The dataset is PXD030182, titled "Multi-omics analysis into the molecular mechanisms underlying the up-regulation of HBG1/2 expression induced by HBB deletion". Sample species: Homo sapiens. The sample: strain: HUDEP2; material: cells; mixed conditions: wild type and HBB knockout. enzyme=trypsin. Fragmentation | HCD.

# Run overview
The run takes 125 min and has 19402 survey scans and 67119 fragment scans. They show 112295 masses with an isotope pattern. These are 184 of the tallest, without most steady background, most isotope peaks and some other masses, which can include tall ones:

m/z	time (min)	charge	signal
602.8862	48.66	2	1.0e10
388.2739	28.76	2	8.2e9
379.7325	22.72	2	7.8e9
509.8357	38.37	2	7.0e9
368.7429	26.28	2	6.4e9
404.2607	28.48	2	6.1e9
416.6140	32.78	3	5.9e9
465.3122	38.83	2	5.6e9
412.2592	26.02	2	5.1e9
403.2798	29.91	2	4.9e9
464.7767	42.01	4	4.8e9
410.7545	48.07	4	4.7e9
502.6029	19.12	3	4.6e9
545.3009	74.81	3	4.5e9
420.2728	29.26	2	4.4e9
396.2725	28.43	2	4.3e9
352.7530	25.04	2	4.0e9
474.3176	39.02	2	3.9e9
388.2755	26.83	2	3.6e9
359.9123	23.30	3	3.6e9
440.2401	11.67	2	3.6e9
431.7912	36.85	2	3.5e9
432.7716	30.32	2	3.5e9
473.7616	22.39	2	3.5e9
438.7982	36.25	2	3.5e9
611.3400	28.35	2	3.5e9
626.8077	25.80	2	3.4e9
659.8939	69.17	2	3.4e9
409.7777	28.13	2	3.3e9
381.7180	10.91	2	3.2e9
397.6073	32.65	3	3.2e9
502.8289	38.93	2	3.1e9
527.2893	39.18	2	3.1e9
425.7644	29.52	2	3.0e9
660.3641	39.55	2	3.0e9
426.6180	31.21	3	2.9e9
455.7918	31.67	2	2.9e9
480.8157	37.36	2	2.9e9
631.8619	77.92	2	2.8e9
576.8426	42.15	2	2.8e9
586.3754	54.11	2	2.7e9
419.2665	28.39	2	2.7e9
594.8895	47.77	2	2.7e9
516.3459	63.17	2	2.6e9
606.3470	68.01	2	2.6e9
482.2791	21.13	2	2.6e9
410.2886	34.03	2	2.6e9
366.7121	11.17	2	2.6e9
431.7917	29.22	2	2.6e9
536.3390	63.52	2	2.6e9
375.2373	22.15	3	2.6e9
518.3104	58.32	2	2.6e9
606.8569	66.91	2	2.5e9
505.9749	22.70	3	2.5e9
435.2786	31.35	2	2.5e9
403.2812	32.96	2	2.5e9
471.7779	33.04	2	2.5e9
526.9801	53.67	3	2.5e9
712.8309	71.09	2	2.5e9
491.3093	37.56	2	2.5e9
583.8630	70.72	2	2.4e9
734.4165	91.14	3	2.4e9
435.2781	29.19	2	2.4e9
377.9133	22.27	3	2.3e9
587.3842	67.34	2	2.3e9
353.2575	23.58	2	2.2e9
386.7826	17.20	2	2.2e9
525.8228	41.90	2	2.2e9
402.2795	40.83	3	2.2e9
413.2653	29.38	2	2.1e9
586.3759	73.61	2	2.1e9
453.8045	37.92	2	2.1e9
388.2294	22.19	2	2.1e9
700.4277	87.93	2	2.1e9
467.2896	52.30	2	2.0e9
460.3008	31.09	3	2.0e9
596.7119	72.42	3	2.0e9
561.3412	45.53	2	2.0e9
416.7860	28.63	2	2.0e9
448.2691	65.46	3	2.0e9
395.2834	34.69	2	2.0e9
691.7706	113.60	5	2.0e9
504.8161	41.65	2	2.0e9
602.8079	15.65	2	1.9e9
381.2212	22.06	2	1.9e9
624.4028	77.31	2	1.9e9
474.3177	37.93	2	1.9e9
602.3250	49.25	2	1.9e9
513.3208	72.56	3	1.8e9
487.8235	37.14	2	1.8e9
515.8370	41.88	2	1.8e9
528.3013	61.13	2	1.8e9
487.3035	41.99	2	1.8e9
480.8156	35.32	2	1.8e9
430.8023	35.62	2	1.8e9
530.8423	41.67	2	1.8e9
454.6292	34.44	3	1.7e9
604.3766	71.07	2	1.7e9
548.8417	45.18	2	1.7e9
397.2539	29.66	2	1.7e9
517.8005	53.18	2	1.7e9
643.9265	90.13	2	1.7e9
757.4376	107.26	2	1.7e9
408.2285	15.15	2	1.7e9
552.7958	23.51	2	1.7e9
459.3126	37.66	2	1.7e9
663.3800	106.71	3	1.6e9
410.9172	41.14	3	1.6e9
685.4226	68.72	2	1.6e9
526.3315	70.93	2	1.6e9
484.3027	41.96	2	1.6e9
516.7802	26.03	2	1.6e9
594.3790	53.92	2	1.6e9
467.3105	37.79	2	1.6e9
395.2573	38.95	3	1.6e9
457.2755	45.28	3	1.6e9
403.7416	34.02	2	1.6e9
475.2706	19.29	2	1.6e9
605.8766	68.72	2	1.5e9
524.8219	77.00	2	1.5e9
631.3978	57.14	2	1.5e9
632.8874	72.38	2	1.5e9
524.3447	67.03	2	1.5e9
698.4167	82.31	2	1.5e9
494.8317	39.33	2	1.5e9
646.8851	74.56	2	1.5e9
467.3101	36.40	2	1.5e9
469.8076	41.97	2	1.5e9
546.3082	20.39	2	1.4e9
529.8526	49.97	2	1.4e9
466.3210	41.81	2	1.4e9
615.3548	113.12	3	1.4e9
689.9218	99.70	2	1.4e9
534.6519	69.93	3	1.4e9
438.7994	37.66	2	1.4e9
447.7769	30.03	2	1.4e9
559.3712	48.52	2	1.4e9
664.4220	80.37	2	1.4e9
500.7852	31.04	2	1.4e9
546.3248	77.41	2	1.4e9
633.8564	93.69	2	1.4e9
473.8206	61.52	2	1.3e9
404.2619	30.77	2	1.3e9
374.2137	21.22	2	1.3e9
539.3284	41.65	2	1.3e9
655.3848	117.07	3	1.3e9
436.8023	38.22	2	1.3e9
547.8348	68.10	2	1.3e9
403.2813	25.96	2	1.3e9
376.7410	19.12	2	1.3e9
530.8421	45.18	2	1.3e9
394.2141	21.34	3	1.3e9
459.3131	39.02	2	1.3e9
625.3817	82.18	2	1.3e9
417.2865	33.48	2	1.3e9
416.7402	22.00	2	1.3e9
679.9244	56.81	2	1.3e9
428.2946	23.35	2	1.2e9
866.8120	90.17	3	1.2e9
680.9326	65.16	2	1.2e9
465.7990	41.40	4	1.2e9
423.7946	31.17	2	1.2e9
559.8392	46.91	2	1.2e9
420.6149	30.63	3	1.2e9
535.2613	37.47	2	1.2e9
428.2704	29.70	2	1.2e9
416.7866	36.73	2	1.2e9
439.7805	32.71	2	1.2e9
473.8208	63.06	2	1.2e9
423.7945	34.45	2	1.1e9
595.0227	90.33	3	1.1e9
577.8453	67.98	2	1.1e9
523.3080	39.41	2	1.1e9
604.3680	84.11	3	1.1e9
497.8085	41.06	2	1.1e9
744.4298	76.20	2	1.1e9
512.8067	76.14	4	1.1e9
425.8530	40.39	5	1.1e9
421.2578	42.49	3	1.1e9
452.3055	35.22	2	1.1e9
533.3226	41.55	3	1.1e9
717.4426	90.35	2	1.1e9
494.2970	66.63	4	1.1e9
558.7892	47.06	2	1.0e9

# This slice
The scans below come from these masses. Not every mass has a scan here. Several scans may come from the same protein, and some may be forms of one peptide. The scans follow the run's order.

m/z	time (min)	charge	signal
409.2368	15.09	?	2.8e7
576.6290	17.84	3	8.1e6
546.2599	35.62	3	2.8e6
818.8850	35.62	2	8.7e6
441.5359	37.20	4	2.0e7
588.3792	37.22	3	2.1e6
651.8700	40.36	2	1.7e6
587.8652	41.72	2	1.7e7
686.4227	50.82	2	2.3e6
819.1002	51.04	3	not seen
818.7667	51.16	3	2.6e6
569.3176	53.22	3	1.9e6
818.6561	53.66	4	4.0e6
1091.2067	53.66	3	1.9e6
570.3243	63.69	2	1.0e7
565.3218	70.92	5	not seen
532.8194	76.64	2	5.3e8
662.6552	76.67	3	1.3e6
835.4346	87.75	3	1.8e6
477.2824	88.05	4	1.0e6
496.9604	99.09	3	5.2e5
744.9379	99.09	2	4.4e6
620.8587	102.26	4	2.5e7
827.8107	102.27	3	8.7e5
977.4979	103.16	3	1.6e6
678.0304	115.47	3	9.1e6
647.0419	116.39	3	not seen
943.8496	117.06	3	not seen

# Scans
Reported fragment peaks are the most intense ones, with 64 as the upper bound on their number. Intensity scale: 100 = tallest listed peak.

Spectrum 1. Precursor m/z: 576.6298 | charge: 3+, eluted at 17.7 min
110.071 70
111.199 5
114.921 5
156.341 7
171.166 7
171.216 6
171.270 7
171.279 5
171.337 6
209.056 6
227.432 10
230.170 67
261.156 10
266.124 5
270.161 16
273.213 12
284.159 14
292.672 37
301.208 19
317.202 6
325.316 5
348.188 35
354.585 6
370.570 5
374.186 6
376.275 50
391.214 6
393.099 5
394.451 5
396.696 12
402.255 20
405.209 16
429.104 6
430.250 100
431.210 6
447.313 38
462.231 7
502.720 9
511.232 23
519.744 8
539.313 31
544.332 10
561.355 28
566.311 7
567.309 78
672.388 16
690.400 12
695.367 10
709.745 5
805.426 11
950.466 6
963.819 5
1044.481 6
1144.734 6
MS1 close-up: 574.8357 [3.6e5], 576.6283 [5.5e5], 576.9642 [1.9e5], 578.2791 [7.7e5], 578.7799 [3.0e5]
Sequence: [+229.1629]-AEHQNNDENAK[+229.1629] (confidence 0.99)
Source protein: Zinc finger protein Rlf (RLF, Q13129)
Peak identities: 376.275: y1; 447.313: y2; 561.355: y3; 690.400: y4; 805.426: y5; 301.208: b1; 430.250: b2; 567.309: b3; 284.159: b3++; 695.367: b4; 348.188: b4++; 405.209: b5++; 462.231: b6++; 519.744: b7++; 544.332: y3-NH3; 672.388: y4-H2O; 396.696: b5-NH3++; 511.232: b7-NH3++; 273.213: a1; 402.255: a2; 539.313: a3; 266.124: HQ internal; 110.071: imm H; 230.170: tag ion

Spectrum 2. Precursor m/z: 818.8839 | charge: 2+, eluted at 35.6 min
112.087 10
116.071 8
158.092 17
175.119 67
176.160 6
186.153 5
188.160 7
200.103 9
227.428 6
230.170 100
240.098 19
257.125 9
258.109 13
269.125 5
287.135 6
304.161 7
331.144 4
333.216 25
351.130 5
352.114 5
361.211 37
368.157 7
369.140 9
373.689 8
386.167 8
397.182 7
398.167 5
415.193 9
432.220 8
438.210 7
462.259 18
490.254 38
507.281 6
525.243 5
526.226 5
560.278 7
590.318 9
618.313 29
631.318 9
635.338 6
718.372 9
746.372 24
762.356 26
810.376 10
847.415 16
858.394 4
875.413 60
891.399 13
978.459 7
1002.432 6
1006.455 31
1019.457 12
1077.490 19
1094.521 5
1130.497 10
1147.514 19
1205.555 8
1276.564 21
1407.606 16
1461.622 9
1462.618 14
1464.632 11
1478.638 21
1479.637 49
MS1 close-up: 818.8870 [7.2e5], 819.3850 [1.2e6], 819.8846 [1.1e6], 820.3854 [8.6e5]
Sequence: [+229.1629]-MEQQEMAQQER (confidence 0.99)
Source protein: Ribosomal RNA processing protein 36 homolog (RRP36, Q96EU6)
Peak identities: 175.119: y1; 304.161: y2; 432.220: y3; 560.278: y4; 631.318: y5; 762.356: y6; 891.399: y7; 1019.457: y8; 1147.514: y9; 1276.564: y10; 361.211: b1; 490.254: b2; 618.313: b3; 746.372: b4; 875.413: b5; 1006.455: b6; 1077.490: b7; 1205.555: b8; 158.092: y1-NH3; 287.135: y2-NH3; 415.193: y3-NH3; 1002.432: y8-NH3; 1130.497: y9-NH3; 858.394: b5-NH3; 333.216: a1; 462.259: a2; 590.318: a3; 718.372: a4; 847.415: a5; 978.459: a6; 810.376: parent-NH3++; 200.103: AQ internal; 240.098: EQ-H2O internal; 257.125: QQ internal; 258.109: EQ internal; 331.144: MAQ internal; 368.157: EQQ-H2O internal; 386.167: EQQ internal; 112.087: imm R-NH3; 230.170: tag ion

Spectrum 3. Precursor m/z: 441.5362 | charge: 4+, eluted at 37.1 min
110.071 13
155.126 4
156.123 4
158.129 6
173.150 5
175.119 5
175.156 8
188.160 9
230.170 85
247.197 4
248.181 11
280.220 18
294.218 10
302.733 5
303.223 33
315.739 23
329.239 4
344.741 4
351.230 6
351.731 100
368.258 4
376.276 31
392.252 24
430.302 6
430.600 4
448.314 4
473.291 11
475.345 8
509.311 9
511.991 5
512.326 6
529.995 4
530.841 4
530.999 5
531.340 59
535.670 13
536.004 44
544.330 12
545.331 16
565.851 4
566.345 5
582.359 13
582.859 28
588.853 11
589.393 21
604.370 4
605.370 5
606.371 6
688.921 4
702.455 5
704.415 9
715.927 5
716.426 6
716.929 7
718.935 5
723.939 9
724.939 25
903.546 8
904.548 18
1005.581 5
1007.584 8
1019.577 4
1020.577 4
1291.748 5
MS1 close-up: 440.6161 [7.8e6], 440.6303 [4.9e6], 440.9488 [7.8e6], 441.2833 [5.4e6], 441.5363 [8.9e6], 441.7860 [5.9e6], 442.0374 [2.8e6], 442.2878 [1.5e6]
Sequence: [+229.1629]-K[+229.1629]N[+0.9840]K[+229.1629]DNVK[+229.1629] (confidence 0.99)
Source protein: Large ribosomal subunit protein eL38 (RPL38, P63173)
Peak identities: 376.276: y1; 475.345: y2; 589.393: y3; 704.415: y4; 531.340: y5++; 588.853: y6++; 294.218: b1++; 702.455: b2; 351.731: b2++; 392.252: b4+++; 230.170: tag ion

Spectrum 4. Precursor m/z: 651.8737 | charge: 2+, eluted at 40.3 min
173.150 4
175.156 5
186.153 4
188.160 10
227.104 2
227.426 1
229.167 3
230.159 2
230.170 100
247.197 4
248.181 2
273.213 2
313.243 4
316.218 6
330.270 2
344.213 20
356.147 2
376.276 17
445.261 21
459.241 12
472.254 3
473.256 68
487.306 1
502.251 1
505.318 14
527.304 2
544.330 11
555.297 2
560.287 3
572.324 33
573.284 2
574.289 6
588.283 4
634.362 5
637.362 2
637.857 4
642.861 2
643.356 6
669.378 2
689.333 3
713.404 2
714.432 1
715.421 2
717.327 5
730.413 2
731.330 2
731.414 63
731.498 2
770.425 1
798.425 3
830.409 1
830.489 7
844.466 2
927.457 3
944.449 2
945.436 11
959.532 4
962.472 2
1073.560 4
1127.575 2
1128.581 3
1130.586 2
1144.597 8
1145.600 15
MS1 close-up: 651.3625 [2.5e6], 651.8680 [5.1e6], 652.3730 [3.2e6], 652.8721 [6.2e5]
Sequence: [+229.1629]-NEVPEEK[+229.1629] (confidence 0.90)
Source protein: Plasma membrane calcium-transporting ATPase 4 (ATP2B4, P23634)
Peak identities: 376.276: y1; 505.318: y2; 634.362: y3; 731.414: y4; 830.489: y5; 959.532: y6; 344.213: b1; 473.256: b2; 572.324: b3; 669.378: b4; 798.425: b5; 927.457: b6; 487.306: y2-H2O; 713.404: y4-H2O; 555.297: b3-NH3; 316.218: a1; 445.261: a2; 544.330: a3; 770.425: a5; 642.861: parent-H2O++; 643.356: parent-NH3++; 227.104: PE internal; 356.147: PEE internal; 230.170: tag ion

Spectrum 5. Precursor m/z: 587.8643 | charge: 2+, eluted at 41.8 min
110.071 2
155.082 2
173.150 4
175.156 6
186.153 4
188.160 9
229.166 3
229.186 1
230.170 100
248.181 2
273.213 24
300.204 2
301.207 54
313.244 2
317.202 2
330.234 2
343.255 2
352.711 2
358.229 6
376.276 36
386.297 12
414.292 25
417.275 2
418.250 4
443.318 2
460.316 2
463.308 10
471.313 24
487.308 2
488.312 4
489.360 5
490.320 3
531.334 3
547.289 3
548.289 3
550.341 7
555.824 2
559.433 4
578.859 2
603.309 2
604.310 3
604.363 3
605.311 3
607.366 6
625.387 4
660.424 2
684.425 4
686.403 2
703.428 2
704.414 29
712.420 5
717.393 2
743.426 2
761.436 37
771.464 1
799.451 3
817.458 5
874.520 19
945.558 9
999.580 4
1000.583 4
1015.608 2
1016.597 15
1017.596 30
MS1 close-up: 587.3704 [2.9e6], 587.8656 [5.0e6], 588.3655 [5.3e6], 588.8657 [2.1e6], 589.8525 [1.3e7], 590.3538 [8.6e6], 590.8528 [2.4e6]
Sequence: [+229.1629]-ALGPGSSK[+229.1629] (confidence 0.99)
Source protein: Synergin gamma (SYNRG, Q9UMZ2)
Peak identities: 376.276: y1; 463.308: y2; 550.341: y3; 607.366: y4; 704.414: y5; 352.711: y5++; 761.436: y6; 874.520: y7; 301.207: b1; 414.292: b2; 471.313: b3; 625.387: b5; 712.420: b6; 799.451: b7; 686.403: y5-H2O; 743.426: y6-H2O; 273.213: a1; 386.297: a2; 443.318: a3; 684.425: a6; 578.859: parent-H2O++; 155.082: GP internal; 230.170: tag ion

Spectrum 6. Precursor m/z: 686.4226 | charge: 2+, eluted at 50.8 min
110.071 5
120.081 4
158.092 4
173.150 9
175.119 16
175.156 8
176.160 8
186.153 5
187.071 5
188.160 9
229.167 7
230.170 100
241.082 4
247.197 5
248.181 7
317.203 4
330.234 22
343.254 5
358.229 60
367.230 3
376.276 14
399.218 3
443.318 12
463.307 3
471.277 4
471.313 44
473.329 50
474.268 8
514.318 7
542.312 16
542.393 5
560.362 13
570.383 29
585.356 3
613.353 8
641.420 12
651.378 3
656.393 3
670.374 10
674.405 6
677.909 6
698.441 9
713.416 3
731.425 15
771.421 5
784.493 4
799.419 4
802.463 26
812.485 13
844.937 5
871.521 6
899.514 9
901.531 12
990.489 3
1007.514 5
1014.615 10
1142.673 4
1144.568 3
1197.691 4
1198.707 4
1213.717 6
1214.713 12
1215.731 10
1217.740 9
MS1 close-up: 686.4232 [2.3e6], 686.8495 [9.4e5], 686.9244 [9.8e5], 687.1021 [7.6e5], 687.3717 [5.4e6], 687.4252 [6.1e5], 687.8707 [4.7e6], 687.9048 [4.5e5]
Sequence: [+229.1629]-QLVAGNSPK[+229.1629] (confidence 0.99)
Source protein: Ribosomal RNA processing protein 36 homolog (RRP36, Q96EU6)
Peak identities: 376.276: y1; 473.329: y2; 560.362: y3; 674.405: y4; 731.425: y5; 802.463: y6; 901.531: y7; 1014.615: y8; 358.229: b1; 471.313: b2; 570.383: b3; 641.420: b4; 698.441: b5; 812.485: b6; 899.514: b7; 656.393: y4-H2O; 713.416: y5-H2O; 330.234: a1; 443.318: a2; 784.493: a6; 871.521: a7; 677.909: parent-NH3++; 230.170: tag ion

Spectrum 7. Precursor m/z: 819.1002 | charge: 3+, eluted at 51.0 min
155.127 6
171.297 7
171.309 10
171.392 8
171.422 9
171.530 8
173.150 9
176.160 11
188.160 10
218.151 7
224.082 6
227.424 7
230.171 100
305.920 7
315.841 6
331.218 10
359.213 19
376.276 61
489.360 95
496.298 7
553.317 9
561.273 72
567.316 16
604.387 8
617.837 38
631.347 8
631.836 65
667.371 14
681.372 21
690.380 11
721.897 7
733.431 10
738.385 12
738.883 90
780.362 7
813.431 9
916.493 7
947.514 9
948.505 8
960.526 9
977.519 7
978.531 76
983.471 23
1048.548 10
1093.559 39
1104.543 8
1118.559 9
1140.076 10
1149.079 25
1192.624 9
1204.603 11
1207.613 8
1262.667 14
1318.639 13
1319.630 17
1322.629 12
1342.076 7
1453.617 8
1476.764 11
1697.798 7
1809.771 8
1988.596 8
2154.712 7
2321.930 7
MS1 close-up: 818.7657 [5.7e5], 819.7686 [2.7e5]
Sequence: [+229.1629]-ESDTK[+229.1629]NEVN[+0.9840]GTSEDIK[+229.1629] isolated at M+1 (confidence 0.90)
Source protein: Luc7-like protein 3 (LUC7L3, O95232)
Peak identities: 376.276: y1; 489.360: y2; 604.387: y3; 733.431: y4; 978.531: y7; 1093.559: y8; 1192.624: y9; 947.514: y13++; 1048.548: y15++; 359.213: b1; 561.273: b3; 567.316: b6++; 1262.667: b7; 631.836: b7++; 681.372: b8++; 1476.764: b9; 738.883: b9++; 983.471: b14++; 960.526: y7-H2O; 331.218: a1; 230.171: tag ion

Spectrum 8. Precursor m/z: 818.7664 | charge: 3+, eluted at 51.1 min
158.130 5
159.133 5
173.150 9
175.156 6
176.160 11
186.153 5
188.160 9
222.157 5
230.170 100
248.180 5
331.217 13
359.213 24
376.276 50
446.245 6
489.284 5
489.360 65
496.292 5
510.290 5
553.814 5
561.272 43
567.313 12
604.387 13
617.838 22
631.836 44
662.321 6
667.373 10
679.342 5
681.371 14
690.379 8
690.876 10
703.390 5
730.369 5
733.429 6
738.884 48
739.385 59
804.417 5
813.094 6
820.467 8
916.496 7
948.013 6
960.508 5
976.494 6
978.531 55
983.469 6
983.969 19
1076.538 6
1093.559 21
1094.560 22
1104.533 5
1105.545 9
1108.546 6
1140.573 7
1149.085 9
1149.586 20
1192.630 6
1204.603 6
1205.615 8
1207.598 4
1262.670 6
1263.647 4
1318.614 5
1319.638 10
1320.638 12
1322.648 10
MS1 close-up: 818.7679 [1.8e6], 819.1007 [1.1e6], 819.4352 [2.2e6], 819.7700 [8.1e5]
Sequence: [+229.1629]-ESDTK[+229.1629]NEVN[+0.9840]GTSEDIK[+229.1629] (confidence 0.99)
Source protein: Luc7-like protein 3 (LUC7L3, O95232)
Peak identities: 376.276: y1; 489.360: y2; 604.387: y3; 733.429: y4; 820.467: y5; 978.531: y7; 1093.559: y8; 1192.630: y9; 359.213: b1; 446.245: b2; 561.272: b3; 662.321: b4; 510.290: b5++; 567.313: b6++; 1262.670: b7; 631.836: b7++; 681.371: b8++; 738.884: b9++; 983.469: b14++; 1076.538: y8-NH3; 730.369: b9-NH3++; 331.217: a1; 813.094: parent-NH3+++; 230.170: tag ion; 739.385: b9++ M+1; 1094.560: y8 M+1

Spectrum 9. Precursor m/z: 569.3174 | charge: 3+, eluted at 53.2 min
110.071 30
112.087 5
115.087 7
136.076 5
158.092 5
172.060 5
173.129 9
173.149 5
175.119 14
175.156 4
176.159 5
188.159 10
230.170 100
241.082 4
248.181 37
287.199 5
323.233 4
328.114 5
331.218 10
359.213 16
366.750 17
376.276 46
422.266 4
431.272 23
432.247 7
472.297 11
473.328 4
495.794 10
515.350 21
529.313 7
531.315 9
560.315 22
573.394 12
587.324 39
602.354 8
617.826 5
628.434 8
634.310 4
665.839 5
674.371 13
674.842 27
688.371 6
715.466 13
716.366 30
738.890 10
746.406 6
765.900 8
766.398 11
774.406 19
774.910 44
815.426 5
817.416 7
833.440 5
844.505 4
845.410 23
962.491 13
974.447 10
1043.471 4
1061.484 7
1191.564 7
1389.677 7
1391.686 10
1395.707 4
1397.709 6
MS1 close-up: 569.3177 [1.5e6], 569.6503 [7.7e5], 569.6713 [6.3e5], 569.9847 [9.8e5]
Sequence: [+229.1629]-ELDEEESIRK[+229.1629] (confidence 0.99)
Source protein: KIF-binding protein (KIFBP, Q96EK5)
Peak identities: 376.276: y1; 323.233: y3++; 366.750: y4++; 431.272: y5++; 495.794: y6++; 560.315: y7++; 617.826: y8++; 674.371: y9++; 359.213: b1; 472.297: b2; 587.324: b3; 716.366: b4; 845.410: b5; 974.447: b6; 1061.484: b7; 665.839: b9++; 515.350: y2-NH3; 628.434: y3-NH3; 715.466: y4-NH3; 844.505: y5-NH3; 422.266: y5-H2O++; 1043.471: b7-H2O; 331.218: a1; 688.371: a4; 817.416: a5; 112.087: imm R-NH3; 230.170: tag ion

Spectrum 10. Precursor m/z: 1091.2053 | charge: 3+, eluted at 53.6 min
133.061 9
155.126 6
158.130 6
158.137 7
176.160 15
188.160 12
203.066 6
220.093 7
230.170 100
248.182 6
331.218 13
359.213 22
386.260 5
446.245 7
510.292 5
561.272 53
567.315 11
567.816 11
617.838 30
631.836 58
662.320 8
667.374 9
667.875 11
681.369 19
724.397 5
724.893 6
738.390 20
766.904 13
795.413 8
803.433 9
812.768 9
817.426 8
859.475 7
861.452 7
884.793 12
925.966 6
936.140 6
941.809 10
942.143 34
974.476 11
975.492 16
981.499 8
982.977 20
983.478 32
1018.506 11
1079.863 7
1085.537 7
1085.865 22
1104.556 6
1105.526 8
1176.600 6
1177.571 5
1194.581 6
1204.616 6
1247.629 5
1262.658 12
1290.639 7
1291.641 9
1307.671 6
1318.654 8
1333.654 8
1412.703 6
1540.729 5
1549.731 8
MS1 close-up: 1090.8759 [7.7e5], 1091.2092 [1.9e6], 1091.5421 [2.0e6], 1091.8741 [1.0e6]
Compared with scan 8, this peptide measures about 817.32 Da heavier. Shared peaks include that scan's b2, b3, b4, b5++, b6++, b7, b7++ and b8++.
Sequence: [+229.1629]-ESDTK[+229.1629]NEVNGTSEDIK[+229.1629]SEGDTQSN (confidence 0.99)
Source protein: Luc7-like protein 3 (LUC7L3, O95232)
Peak identities: 133.061: y1; 220.093: y2; 1194.581: y9; 1307.671: y10; 359.213: b1; 446.245: b2; 561.272: b3; 662.320: b4; 510.292: b5++; 567.315: b6++; 1262.658: b7; 631.836: b7++; 681.369: b8++; 738.390: b9++; 766.904: b10++; 817.426: b11++; 982.977: b14++; 203.066: y2-NH3; 1290.639: y10-NH3; 331.218: a1; 1085.537: parent-NH3+++; 230.170: tag ion; 567.816: b6++ M+1; 983.478: b14++ M+1; 1085.865: parent-NH3+++ M+1; 1291.641: y10-NH3 M+1

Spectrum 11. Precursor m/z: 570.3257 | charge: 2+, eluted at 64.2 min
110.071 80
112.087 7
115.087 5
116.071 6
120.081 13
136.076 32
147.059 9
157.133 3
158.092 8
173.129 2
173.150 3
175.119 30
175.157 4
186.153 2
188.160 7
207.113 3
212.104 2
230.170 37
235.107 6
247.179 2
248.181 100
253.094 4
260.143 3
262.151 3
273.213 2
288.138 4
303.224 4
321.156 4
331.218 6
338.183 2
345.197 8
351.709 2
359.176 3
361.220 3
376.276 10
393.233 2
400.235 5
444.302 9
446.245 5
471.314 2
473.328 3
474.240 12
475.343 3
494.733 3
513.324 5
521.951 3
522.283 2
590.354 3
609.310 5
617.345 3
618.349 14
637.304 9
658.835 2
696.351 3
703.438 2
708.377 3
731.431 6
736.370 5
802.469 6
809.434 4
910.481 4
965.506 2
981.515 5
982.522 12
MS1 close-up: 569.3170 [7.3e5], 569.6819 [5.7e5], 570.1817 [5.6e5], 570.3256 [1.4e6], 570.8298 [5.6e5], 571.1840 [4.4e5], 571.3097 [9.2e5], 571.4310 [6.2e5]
Sequence: [+229.1629]-TIC[+71.0371]IAYR (confidence 0.40); else [+229.1629]-TLC[+71.0371]IAYR (confidence 0.40); else [+229.1629]-TLC[+71.0371]LAYR (confidence 0.05)
Source protein: Plasma membrane calcium-transporting ATPase 4 (ATP2B4, P23634) (or a close relative)
Peak identities for the leading candidate: 175.119: y1; 338.183: y2; 696.351: y5; 809.434: y6; 331.218: b1; 444.302: b2; 618.349: b3; 731.431: b4; 802.469: b5; 158.092: y1-NH3; 321.156: y2-NH3; 303.224: a1; 590.354: a3; 703.438: a4; 359.176: C[+71.0371]IA internal; 112.087: imm R-NH3; 136.076: imm Y; 230.170: tag ion

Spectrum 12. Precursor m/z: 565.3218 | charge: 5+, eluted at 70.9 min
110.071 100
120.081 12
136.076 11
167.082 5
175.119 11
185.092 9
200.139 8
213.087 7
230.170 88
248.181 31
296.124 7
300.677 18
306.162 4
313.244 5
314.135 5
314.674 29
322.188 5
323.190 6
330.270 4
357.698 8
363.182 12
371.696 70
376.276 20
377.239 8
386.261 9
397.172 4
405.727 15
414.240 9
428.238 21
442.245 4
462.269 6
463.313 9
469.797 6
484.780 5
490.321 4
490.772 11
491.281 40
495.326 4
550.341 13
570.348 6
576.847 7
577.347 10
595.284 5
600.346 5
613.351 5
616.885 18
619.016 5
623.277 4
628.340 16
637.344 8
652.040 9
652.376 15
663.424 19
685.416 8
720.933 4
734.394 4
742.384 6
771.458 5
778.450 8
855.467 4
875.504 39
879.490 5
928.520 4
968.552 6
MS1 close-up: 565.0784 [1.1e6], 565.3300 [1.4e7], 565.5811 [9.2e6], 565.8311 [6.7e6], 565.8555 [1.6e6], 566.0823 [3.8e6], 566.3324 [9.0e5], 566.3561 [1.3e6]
Sequence: [+229.1629]-FNHNLLPSETAHK[+229.1629]PDLSSK[+229.1629] (confidence 0.99)
Source protein: Tight junction protein 1 (TJP1, Q07157)
Peak identities: 376.276: y1; 463.313: y2; 550.341: y3; 663.424: y4; 778.450: y5; 875.504: y6; 616.885: y7++; 685.416: y8++; 720.933: y9++; 771.458: y10++; 879.490: y12++; 619.016: y13+++; 377.239: b1; 491.281: b2; 628.340: b3; 314.674: b3++; 742.384: b4; 371.696: b4++; 855.467: b5; 428.238: b5++; 968.552: b6; 484.780: b6++; 306.162: b3-NH3++; 363.182: b4-NH3++; 600.346: a3; 167.082: PS-H2O internal; 185.092: PS internal; 213.087: PD internal; 296.124: PSE-H2O internal; 314.135: PSE internal; 495.326: HK[+229.1629] internal; 570.348: K[+229.1629]PD internal; 623.277: PSETAH internal; 110.071: imm H; 120.081: imm F; 230.170: tag ion

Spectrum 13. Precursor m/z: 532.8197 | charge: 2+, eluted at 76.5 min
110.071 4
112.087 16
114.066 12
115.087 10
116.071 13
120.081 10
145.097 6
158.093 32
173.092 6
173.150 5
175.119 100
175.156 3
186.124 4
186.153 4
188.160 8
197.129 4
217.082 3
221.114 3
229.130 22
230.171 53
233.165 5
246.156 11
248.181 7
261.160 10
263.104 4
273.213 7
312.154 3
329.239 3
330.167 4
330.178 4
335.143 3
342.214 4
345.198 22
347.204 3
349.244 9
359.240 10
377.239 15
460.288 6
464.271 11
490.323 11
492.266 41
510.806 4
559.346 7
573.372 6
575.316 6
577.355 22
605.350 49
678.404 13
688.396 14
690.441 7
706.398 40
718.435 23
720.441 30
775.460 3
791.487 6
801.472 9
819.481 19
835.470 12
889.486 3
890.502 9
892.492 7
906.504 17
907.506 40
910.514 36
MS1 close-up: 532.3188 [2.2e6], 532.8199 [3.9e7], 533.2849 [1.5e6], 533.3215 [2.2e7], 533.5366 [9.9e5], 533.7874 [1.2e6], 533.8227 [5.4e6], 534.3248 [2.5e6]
Sequence: [+229.1629]-DFLLTAR (confidence 0.99)
Source protein: Large ribosomal subunit protein eL38 (RPL38, P63173)
Peak identities: 175.119: y1; 246.156: y2; 347.204: y3; 460.288: y4; 573.372: y5; 720.441: y6; 345.198: b1; 492.266: b2; 605.350: b3; 718.435: b4; 819.481: b5; 158.093: y1-NH3; 229.130: y2-NH3; 330.178: y3-NH3; 801.472: b5-H2O; 464.271: a2; 577.355: a3; 690.441: a4; 791.487: a5; 145.097: TA-CO internal; 173.092: TA internal; 233.165: FL-CO internal; 261.160: FL internal; 112.087: imm R-NH3; 120.081: imm F; 230.171: tag ion

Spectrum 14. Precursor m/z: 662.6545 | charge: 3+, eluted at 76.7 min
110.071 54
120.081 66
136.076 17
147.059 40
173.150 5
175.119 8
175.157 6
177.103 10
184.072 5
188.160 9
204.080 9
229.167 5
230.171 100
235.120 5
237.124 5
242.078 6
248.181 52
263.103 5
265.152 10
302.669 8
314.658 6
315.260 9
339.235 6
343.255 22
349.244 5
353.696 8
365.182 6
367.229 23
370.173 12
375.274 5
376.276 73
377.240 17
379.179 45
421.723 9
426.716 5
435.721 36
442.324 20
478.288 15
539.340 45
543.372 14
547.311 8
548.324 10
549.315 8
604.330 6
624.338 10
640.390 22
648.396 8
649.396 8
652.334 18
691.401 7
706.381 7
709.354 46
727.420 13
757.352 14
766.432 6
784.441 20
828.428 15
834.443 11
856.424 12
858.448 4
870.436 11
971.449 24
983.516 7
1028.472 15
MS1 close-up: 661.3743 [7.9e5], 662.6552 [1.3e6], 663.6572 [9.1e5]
Sequence: [+229.1629]-FTC[+71.0371]GFDGC[+71.0371]GSTYK[+229.1629] (confidence 0.90)
Source protein: Zinc finger protein Rlf (RLF, Q13129)
Peak identities: 376.276: y1; 539.340: y2; 640.390: y3; 727.420: y4; 784.441: y5; 377.240: b1; 478.288: b2; 652.334: b3; 709.354: b4; 856.424: b5; 971.449: b6; 1028.472: b7; 766.432: y5-H2O; 349.244: a1; 624.338: a3; 828.428: a5; 120.081: imm F; 136.076: imm Y; 230.171: tag ion

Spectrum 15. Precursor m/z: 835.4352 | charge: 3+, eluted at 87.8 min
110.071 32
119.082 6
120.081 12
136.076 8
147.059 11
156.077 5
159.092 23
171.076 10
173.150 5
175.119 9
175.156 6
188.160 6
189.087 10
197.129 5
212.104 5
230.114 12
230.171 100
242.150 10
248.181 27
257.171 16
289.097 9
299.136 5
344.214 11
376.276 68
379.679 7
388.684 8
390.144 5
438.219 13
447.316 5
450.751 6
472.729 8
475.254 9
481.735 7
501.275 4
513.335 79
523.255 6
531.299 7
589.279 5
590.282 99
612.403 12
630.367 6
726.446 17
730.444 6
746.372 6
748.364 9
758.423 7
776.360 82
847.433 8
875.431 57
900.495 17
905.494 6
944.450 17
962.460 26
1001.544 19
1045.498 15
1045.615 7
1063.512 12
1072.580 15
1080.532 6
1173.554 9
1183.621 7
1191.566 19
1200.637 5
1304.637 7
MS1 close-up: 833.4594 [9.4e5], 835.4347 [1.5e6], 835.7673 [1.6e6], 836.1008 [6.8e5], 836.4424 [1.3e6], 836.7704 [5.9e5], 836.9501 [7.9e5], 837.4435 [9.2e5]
Sequence: [+229.1629]-NMDWVSTQLQATC[+71.0371]NVHK[+229.1629] (confidence 0.90)
Source protein: Acyl-CoA (8-3)-desaturase (FADS1, O60427)
Peak identities: 376.276: y1; 513.335: y2; 257.171: y2++; 612.403: y3; 726.446: y4; 900.495: y5; 450.751: y5++; 1001.544: y6; 501.275: y6++; 1072.580: y7; 1200.637: y8; 344.214: b1; 475.254: b2; 590.282: b3; 776.360: b4; 875.431: b5; 962.460: b6; 1063.512: b7; 1191.566: b8; 1183.621: y8-NH3; 944.450: b6-H2O; 1045.498: b7-H2O; 1173.554: b8-H2O; 748.364: a4; 847.433: a5; 171.076: ST-H2O internal; 189.087: ST internal; 212.104: TQ-H2O internal; 230.114: TQ internal; 242.150: QL internal; 289.097: C[+71.0371]N internal; 390.144: TC[+71.0371]N internal; 110.071: imm H; 159.092: imm W; 230.171: tag ion

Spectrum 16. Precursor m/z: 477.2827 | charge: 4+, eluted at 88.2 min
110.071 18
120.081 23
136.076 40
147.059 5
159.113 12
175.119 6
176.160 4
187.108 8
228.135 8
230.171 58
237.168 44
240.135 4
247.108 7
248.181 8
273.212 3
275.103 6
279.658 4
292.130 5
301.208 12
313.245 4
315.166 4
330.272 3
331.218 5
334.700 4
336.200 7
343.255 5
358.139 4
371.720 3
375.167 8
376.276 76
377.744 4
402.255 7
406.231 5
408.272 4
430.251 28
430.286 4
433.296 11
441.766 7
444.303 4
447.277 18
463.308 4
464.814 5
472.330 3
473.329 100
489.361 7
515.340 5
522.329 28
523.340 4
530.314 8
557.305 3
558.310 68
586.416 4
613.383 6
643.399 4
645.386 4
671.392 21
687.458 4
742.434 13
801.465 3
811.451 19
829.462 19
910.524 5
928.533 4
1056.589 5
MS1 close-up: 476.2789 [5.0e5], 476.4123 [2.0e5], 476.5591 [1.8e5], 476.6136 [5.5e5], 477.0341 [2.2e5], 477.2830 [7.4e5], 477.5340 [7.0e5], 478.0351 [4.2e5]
Sequence: [+229.1629]-AEQLASVQYTLPK[+229.1629] (confidence 0.99)
Source protein: Tight junction protein 1 (TJP1, Q07157)
Peak identities: 376.276: y1; 473.329: y2; 237.168: y2++; 586.416: y3; 687.458: y4; 301.208: b1; 430.251: b2; 558.310: b3; 671.392: b4; 742.434: b5; 829.462: b6; 928.533: b7; 1056.589: b8; 811.451: b6-H2O; 910.524: b7-H2O; 273.212: a1; 402.255: a2; 530.314: a3; 643.399: a4; 801.465: a6; 159.113: SV-CO internal; 187.108: SV internal; 228.135: VQ internal; 292.130: QY internal; 315.166: SVQ internal; 136.076: imm Y; 230.171: tag ion

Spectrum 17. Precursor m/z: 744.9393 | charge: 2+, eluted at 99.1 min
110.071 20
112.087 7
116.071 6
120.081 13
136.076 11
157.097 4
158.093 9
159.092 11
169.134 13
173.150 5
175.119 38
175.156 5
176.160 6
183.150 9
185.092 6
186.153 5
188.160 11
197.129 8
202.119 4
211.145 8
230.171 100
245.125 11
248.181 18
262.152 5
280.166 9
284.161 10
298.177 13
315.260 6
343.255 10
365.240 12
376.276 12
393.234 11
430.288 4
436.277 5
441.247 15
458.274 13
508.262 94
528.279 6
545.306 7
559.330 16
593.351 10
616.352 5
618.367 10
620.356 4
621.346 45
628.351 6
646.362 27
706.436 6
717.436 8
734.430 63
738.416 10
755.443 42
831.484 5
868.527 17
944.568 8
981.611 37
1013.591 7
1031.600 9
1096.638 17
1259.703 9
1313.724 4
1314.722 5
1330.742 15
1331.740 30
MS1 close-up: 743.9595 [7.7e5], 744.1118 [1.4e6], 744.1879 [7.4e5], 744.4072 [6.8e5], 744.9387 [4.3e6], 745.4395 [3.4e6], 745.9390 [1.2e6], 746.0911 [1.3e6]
Sequence: [+229.1629]-YDILPLSPVSR (confidence 0.99)
Source protein: CTD nuclear envelope phosphatase 1 (CTDNEP1, O95476)
Peak identities: 175.119: y1; 262.152: y2; 458.274: y4; 545.306: y5; 755.443: y7; 868.527: y8; 981.611: y9; 1096.638: y10; 393.234: b1; 508.262: b2; 621.346: b3; 734.430: b4; 831.484: b5; 944.568: b6; 1031.600: b7; 158.093: y1-NH3; 245.125: y2-NH3; 441.247: y4-NH3; 528.279: y5-NH3; 738.416: y7-NH3; 1013.591: b7-H2O; 365.240: a1; 593.351: a3; 706.436: a4; 157.097: SP-CO internal; 169.134: PV-CO internal; 183.150: LP-CO internal; 185.092: SP internal; 197.129: PV internal; 211.145: LP internal; 280.166: PLS-H2O internal; 284.161: SPV internal; 298.177: PLS internal; 112.087: imm R-NH3; 136.076: imm Y; 230.171: tag ion

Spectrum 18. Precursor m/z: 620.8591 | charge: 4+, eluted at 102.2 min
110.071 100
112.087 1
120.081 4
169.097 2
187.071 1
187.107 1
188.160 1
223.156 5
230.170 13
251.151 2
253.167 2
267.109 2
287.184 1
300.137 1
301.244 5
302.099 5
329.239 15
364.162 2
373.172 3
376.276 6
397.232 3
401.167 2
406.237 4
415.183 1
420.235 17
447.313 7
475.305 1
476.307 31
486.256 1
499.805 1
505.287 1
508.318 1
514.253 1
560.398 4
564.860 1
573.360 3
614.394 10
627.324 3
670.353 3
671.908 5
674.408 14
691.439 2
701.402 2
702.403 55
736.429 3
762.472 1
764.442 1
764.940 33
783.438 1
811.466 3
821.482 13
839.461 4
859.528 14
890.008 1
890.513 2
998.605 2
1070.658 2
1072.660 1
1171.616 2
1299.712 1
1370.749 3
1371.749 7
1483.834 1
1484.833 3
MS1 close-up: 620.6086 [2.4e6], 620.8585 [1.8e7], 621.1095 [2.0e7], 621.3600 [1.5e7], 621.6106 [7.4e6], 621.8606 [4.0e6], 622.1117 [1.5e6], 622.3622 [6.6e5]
Sequence: [+229.1629]-VFPEHIGEDVLRPAMLAK[+229.1629] (confidence 0.99)
Source protein: KIF-binding protein (KIFBP, Q96EK5)
Peak identities: 376.276: y1; 447.313: y2; 560.398: y3; 691.439: y4; 762.472: y5; 859.528: y6; 508.318: y7++; 564.860: y8++; 614.394: y9++; 671.908: y10++; 736.429: y11++; 764.940: y12++; 821.482: y13++; 890.008: y14++; 329.239: b1; 476.307: b2; 573.360: b3; 702.403: b4; 839.461: b5; 420.235: b5++; 505.287: b7++; 627.324: b9++; 674.408: y4-NH3; 998.605: y7-NH3; 499.805: y7-NH3++; 301.244: a1; 811.466: a5; 169.097: PA internal; 187.071: GE internal; 223.156: HI-CO internal; 251.151: HI internal; 267.109: EH internal; 300.137: PAM internal; 302.099: GED internal; 364.162: PEH internal; 401.167: GEDV internal; 415.183: IGED internal; 110.071: imm H; 112.087: imm R-NH3; 120.081: imm F; 230.170: tag ion; 890.513: y14++ M+1

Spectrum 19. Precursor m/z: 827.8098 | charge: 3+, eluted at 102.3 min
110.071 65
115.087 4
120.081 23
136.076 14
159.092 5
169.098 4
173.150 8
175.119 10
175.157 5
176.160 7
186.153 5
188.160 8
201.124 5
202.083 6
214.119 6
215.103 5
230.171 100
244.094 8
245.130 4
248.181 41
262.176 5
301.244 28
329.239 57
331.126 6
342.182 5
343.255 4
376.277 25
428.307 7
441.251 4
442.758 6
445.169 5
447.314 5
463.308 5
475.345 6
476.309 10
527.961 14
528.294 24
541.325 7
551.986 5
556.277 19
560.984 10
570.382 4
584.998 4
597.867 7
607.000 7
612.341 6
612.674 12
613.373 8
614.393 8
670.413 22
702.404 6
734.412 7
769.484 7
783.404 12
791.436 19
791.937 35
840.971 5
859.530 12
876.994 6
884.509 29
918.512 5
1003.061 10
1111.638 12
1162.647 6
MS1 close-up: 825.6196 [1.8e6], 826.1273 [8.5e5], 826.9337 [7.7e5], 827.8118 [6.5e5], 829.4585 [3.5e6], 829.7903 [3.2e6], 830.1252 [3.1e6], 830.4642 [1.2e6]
Sequence: [+229.1629]-VFPEHIGEDVLRPAMLAK[+229.1629] isolated at M+1 (confidence 0.80); else something unlisted (confidence 0.20)
Source protein: KIF-binding protein (KIFBP, Q96EK5), if the peptide is right
Peak identities: 376.277: y1; 447.314: y2; 859.530: y6; 614.393: y9++; 1003.061: y16++; 329.239: b1; 476.309: b2; 702.404: b4; 301.244: a1; 110.071: imm H; 120.081: imm F; 230.171: tag ion

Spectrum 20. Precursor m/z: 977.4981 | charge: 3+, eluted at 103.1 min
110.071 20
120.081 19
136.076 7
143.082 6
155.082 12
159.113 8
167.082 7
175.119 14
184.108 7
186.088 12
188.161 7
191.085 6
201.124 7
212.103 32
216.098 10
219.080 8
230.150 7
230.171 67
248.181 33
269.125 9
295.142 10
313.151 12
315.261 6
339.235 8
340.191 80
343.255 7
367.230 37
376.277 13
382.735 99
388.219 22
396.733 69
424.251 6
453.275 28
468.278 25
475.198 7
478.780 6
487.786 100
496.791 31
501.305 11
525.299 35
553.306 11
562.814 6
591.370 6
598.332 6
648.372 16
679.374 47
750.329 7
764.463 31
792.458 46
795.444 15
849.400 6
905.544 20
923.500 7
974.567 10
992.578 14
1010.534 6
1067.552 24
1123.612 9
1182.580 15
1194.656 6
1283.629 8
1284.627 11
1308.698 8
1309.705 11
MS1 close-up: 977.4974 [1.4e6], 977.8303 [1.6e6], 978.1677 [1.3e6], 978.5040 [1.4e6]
Sequence: no peptide assigned

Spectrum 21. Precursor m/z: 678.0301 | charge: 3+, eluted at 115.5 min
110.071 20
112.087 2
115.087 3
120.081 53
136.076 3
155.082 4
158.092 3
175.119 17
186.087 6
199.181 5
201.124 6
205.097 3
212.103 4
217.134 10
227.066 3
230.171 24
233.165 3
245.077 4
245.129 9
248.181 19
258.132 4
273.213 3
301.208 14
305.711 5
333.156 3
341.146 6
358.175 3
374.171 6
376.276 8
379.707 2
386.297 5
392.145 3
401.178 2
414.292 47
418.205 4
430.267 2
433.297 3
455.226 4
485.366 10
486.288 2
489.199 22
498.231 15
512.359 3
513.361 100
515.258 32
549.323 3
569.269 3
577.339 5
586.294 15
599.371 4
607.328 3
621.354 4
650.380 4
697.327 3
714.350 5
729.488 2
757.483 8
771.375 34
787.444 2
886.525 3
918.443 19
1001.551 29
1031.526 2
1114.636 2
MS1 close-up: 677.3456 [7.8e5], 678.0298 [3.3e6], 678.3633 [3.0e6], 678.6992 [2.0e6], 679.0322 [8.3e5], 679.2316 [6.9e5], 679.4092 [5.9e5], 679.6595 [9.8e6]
Sequence: [+229.1629]-ALVPFEDLFGQAPGGER (confidence 0.99)
Source protein: Evolutionarily conserved signaling intermediate in Toll pathway, mitochondrial (ECSIT, Q9BQ95)
Peak identities: 175.119: y1; 418.205: y4; 515.258: y5; 258.132: y5++; 586.294: y6; 714.350: y7; 771.375: y8; 918.443: y9; 1031.526: y10; 301.208: b1; 414.292: b2; 513.361: b3; 757.483: b5; 886.525: b6; 1001.551: b7; 1114.636: b8; 158.092: y1-NH3; 401.178: y4-NH3; 498.231: y5-NH3; 569.269: y6-NH3; 697.327: y7-NH3; 273.213: a1; 386.297: a2; 485.366: a3; 729.488: a5; 155.082: PG internal; 186.087: GQ internal; 205.097: FG internal; 212.103: PGG internal; 217.134: PF-CO internal; 227.066: ED-H2O internal; 245.077: ED internal; 245.129: PF internal; 333.156: FGQ internal; 341.146: PGGE internal; 374.171: PFE internal; 392.145: FED internal; 489.199: PFED internal; 112.087: imm R-NH3; 120.081: imm F; 230.171: tag ion

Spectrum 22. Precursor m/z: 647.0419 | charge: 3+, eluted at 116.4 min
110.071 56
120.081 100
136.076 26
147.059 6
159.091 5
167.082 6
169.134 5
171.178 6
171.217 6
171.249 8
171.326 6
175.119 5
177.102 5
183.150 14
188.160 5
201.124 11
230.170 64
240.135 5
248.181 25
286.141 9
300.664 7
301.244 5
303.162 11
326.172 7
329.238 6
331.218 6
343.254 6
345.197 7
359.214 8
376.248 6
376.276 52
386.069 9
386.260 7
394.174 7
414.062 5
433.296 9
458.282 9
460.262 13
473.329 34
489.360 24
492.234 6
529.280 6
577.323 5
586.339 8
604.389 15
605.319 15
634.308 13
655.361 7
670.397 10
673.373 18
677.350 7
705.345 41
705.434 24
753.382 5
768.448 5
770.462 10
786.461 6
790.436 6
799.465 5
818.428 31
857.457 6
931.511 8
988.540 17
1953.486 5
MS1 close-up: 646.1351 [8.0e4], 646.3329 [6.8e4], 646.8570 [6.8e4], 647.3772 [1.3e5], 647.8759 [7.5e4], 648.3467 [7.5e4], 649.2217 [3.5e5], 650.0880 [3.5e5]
Sequence: [+229.1629]-TEC[+71.0371]ALLGFVTDLK[+229.1629] (confidence 0.90)
Source protein: Plasma membrane calcium-transporting ATPase 4 (ATP2B4, P23634)
Peak identities: 376.276: y1; 489.360: y2; 604.389: y3; 705.434: y4; 331.218: b1; 460.262: b2; 634.308: b3; 705.345: b4; 818.428: b5; 931.511: b6; 988.540: b7; 677.350: a4; 790.436: a5; 120.081: imm F; 230.170: tag ion

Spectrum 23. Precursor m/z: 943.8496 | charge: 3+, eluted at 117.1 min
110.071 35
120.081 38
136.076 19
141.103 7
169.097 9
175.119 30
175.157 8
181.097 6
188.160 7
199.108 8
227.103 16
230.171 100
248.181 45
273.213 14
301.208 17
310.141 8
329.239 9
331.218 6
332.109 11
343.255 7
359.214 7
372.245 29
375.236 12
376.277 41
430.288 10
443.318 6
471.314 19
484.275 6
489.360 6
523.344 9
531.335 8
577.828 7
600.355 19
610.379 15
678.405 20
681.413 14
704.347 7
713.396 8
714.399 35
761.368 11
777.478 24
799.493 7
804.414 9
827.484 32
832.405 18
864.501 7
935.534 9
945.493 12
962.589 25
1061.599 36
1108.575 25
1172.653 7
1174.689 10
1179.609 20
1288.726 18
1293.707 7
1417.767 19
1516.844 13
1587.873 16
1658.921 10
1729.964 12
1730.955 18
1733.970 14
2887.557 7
Sequence: [+229.1629]-VTTFVSEDALPETTFPALASFK[+229.1629] (confidence 0.99)
Source protein: Synergin gamma (SYNRG, Q9UMZ2)
Peak identities: 376.277: y1; 523.344: y2; 610.379: y3; 681.413: y4; 962.589: y7; 329.239: b1; 430.288: b2; 531.335: b3; 678.405: b4; 777.478: b5; 864.501: b6; 1108.575: b8; 1179.609: b9; 332.109: SED internal; 120.081: imm F; 230.171: tag ion
Another precursor seems to contribute: [+229.1629]-AAVENLPTFLVELSR, charge 2, m/z 944.54; its peaks: 175.119: y1; 372.245: b2; 375.236: y3; 471.314: b3; 600.355: b4; 714.399: b5; 827.484: b6; 1061.599: y9; 1172.653: b9; 1174.689: y10; 1288.726: y11; 1417.767: y12; 1516.844: y13; 1587.873: y14

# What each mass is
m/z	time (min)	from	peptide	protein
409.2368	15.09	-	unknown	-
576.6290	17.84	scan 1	[+229.1629]-AEHQNNDENAK[+229.1629]	RLF
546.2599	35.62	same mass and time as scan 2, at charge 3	[+229.1629]-MEQQEMAQQER	RRP36
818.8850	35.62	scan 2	[+229.1629]-MEQQEMAQQER	RRP36
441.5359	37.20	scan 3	[+229.1629]-K[+229.1629]N[+0.9840]K[+229.1629]DNVK[+229.1629]	RPL38
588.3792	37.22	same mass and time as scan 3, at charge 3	[+229.1629]-K[+229.1629]N[+0.9840]K[+229.1629]DNVK[+229.1629]	RPL38
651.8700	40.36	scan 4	[+229.1629]-NEVPEEK[+229.1629]	ATP2B4
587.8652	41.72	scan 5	[+229.1629]-ALGPGSSK[+229.1629]	SYNRG
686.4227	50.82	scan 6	[+229.1629]-QLVAGNSPK[+229.1629]	RRP36
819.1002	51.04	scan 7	[+229.1629]-ESDTK[+229.1629]NEVN[+0.9840]GTSEDIK[+229.1629] isolated at M+1	LUC7L3
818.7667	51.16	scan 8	[+229.1629]-ESDTK[+229.1629]NEVN[+0.9840]GTSEDIK[+229.1629]	LUC7L3
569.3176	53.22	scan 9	[+229.1629]-ELDEEESIRK[+229.1629]	KIFBP
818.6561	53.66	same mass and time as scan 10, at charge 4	[+229.1629]-ESDTK[+229.1629]NEVNGTSEDIK[+229.1629]SEGDTQSN	LUC7L3
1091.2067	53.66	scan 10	[+229.1629]-ESDTK[+229.1629]NEVNGTSEDIK[+229.1629]SEGDTQSN	LUC7L3
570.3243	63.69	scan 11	[+229.1629]-TIC[+71.0371]IAYR (I or L uncertain)	ATP2B4 (or a close relative)
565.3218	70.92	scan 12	[+229.1629]-FNHNLLPSETAHK[+229.1629]PDLSSK[+229.1629]	TJP1
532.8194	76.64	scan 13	[+229.1629]-DFLLTAR	RPL38
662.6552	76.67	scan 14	[+229.1629]-FTC[+71.0371]GFDGC[+71.0371]GSTYK[+229.1629]	RLF
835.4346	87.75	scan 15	[+229.1629]-NMDWVSTQLQATC[+71.0371]NVHK[+229.1629]	FADS1
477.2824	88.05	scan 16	[+229.1629]-AEQLASVQYTLPK[+229.1629]	TJP1
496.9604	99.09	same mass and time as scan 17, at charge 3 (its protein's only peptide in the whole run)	[+229.1629]-YDILPLSPVSR	CTDNEP1 (rests on one peptide)
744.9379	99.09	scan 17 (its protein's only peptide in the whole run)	[+229.1629]-YDILPLSPVSR	CTDNEP1 (rests on one peptide)
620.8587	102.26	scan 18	[+229.1629]-VFPEHIGEDVLRPAMLAK[+229.1629]	KIFBP
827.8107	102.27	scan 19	[+229.1629]-VFPEHIGEDVLRPAMLAK[+229.1629] isolated at M+1 (uncertain)	KIFBP, if the peptide is right
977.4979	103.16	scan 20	unknown	-
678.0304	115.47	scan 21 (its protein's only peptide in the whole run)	[+229.1629]-ALVPFEDLFGQAPGGER	ECSIT (rests on one peptide)
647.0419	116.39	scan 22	[+229.1629]-TEC[+71.0371]ALLGFVTDLK[+229.1629]	ATP2B4
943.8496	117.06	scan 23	[+229.1629]-VTTFVSEDALPETTFPALASFK[+229.1629]	SYNRG

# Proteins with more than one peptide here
- Scans 1 and 14: 2 peptides of Zinc finger protein Rlf (RLF, Q13129). These scans cover residues 694-704 and 954-966 of its 1914 residues.
- Scans 2 and 6: 2 peptides of Ribosomal RNA processing protein 36 homolog (RRP36, Q96EU6). These scans cover residues 67-75 and 175-185 of its 259 residues.
- Scans 3 and 13: 2 peptides of Large ribosomal subunit protein eL38 (RPL38, P63173). These scans cover residues 10-16 and 27-33 of its 70 residues.
- Scans 4, 11 and 22: 3 peptides of Plasma membrane calcium-transporting ATPase 4 (ATP2B4, P23634). These scans cover residues 535-547, 555-561 and 637-643 of its 1241 residues. 1 of the peptides could also come from a close relative.
- Scans 5 and 23: 2 peptides of Synergin gamma (SYNRG, Q9UMZ2). These scans cover residues 229-236 and 947-968 of its 1314 residues.
- Scans 7, 8 and 10: 2 peptides of Luc7-like protein 3 (LUC7L3, O95232). These scans cover residues 409-432 of its 432 residues.
- Scans 9 and 18: 2 peptides of KIF-binding protein (KIFBP, Q96EK5). These scans cover residues 351-360 and 530-547 of its 621 residues. Scan 19 may belong here too.
- Scans 12 and 16: 2 peptides of Tight junction protein 1 (TJP1, Q07157). These scans cover residues 580-592 and 1548-1566 of its 1748 residues.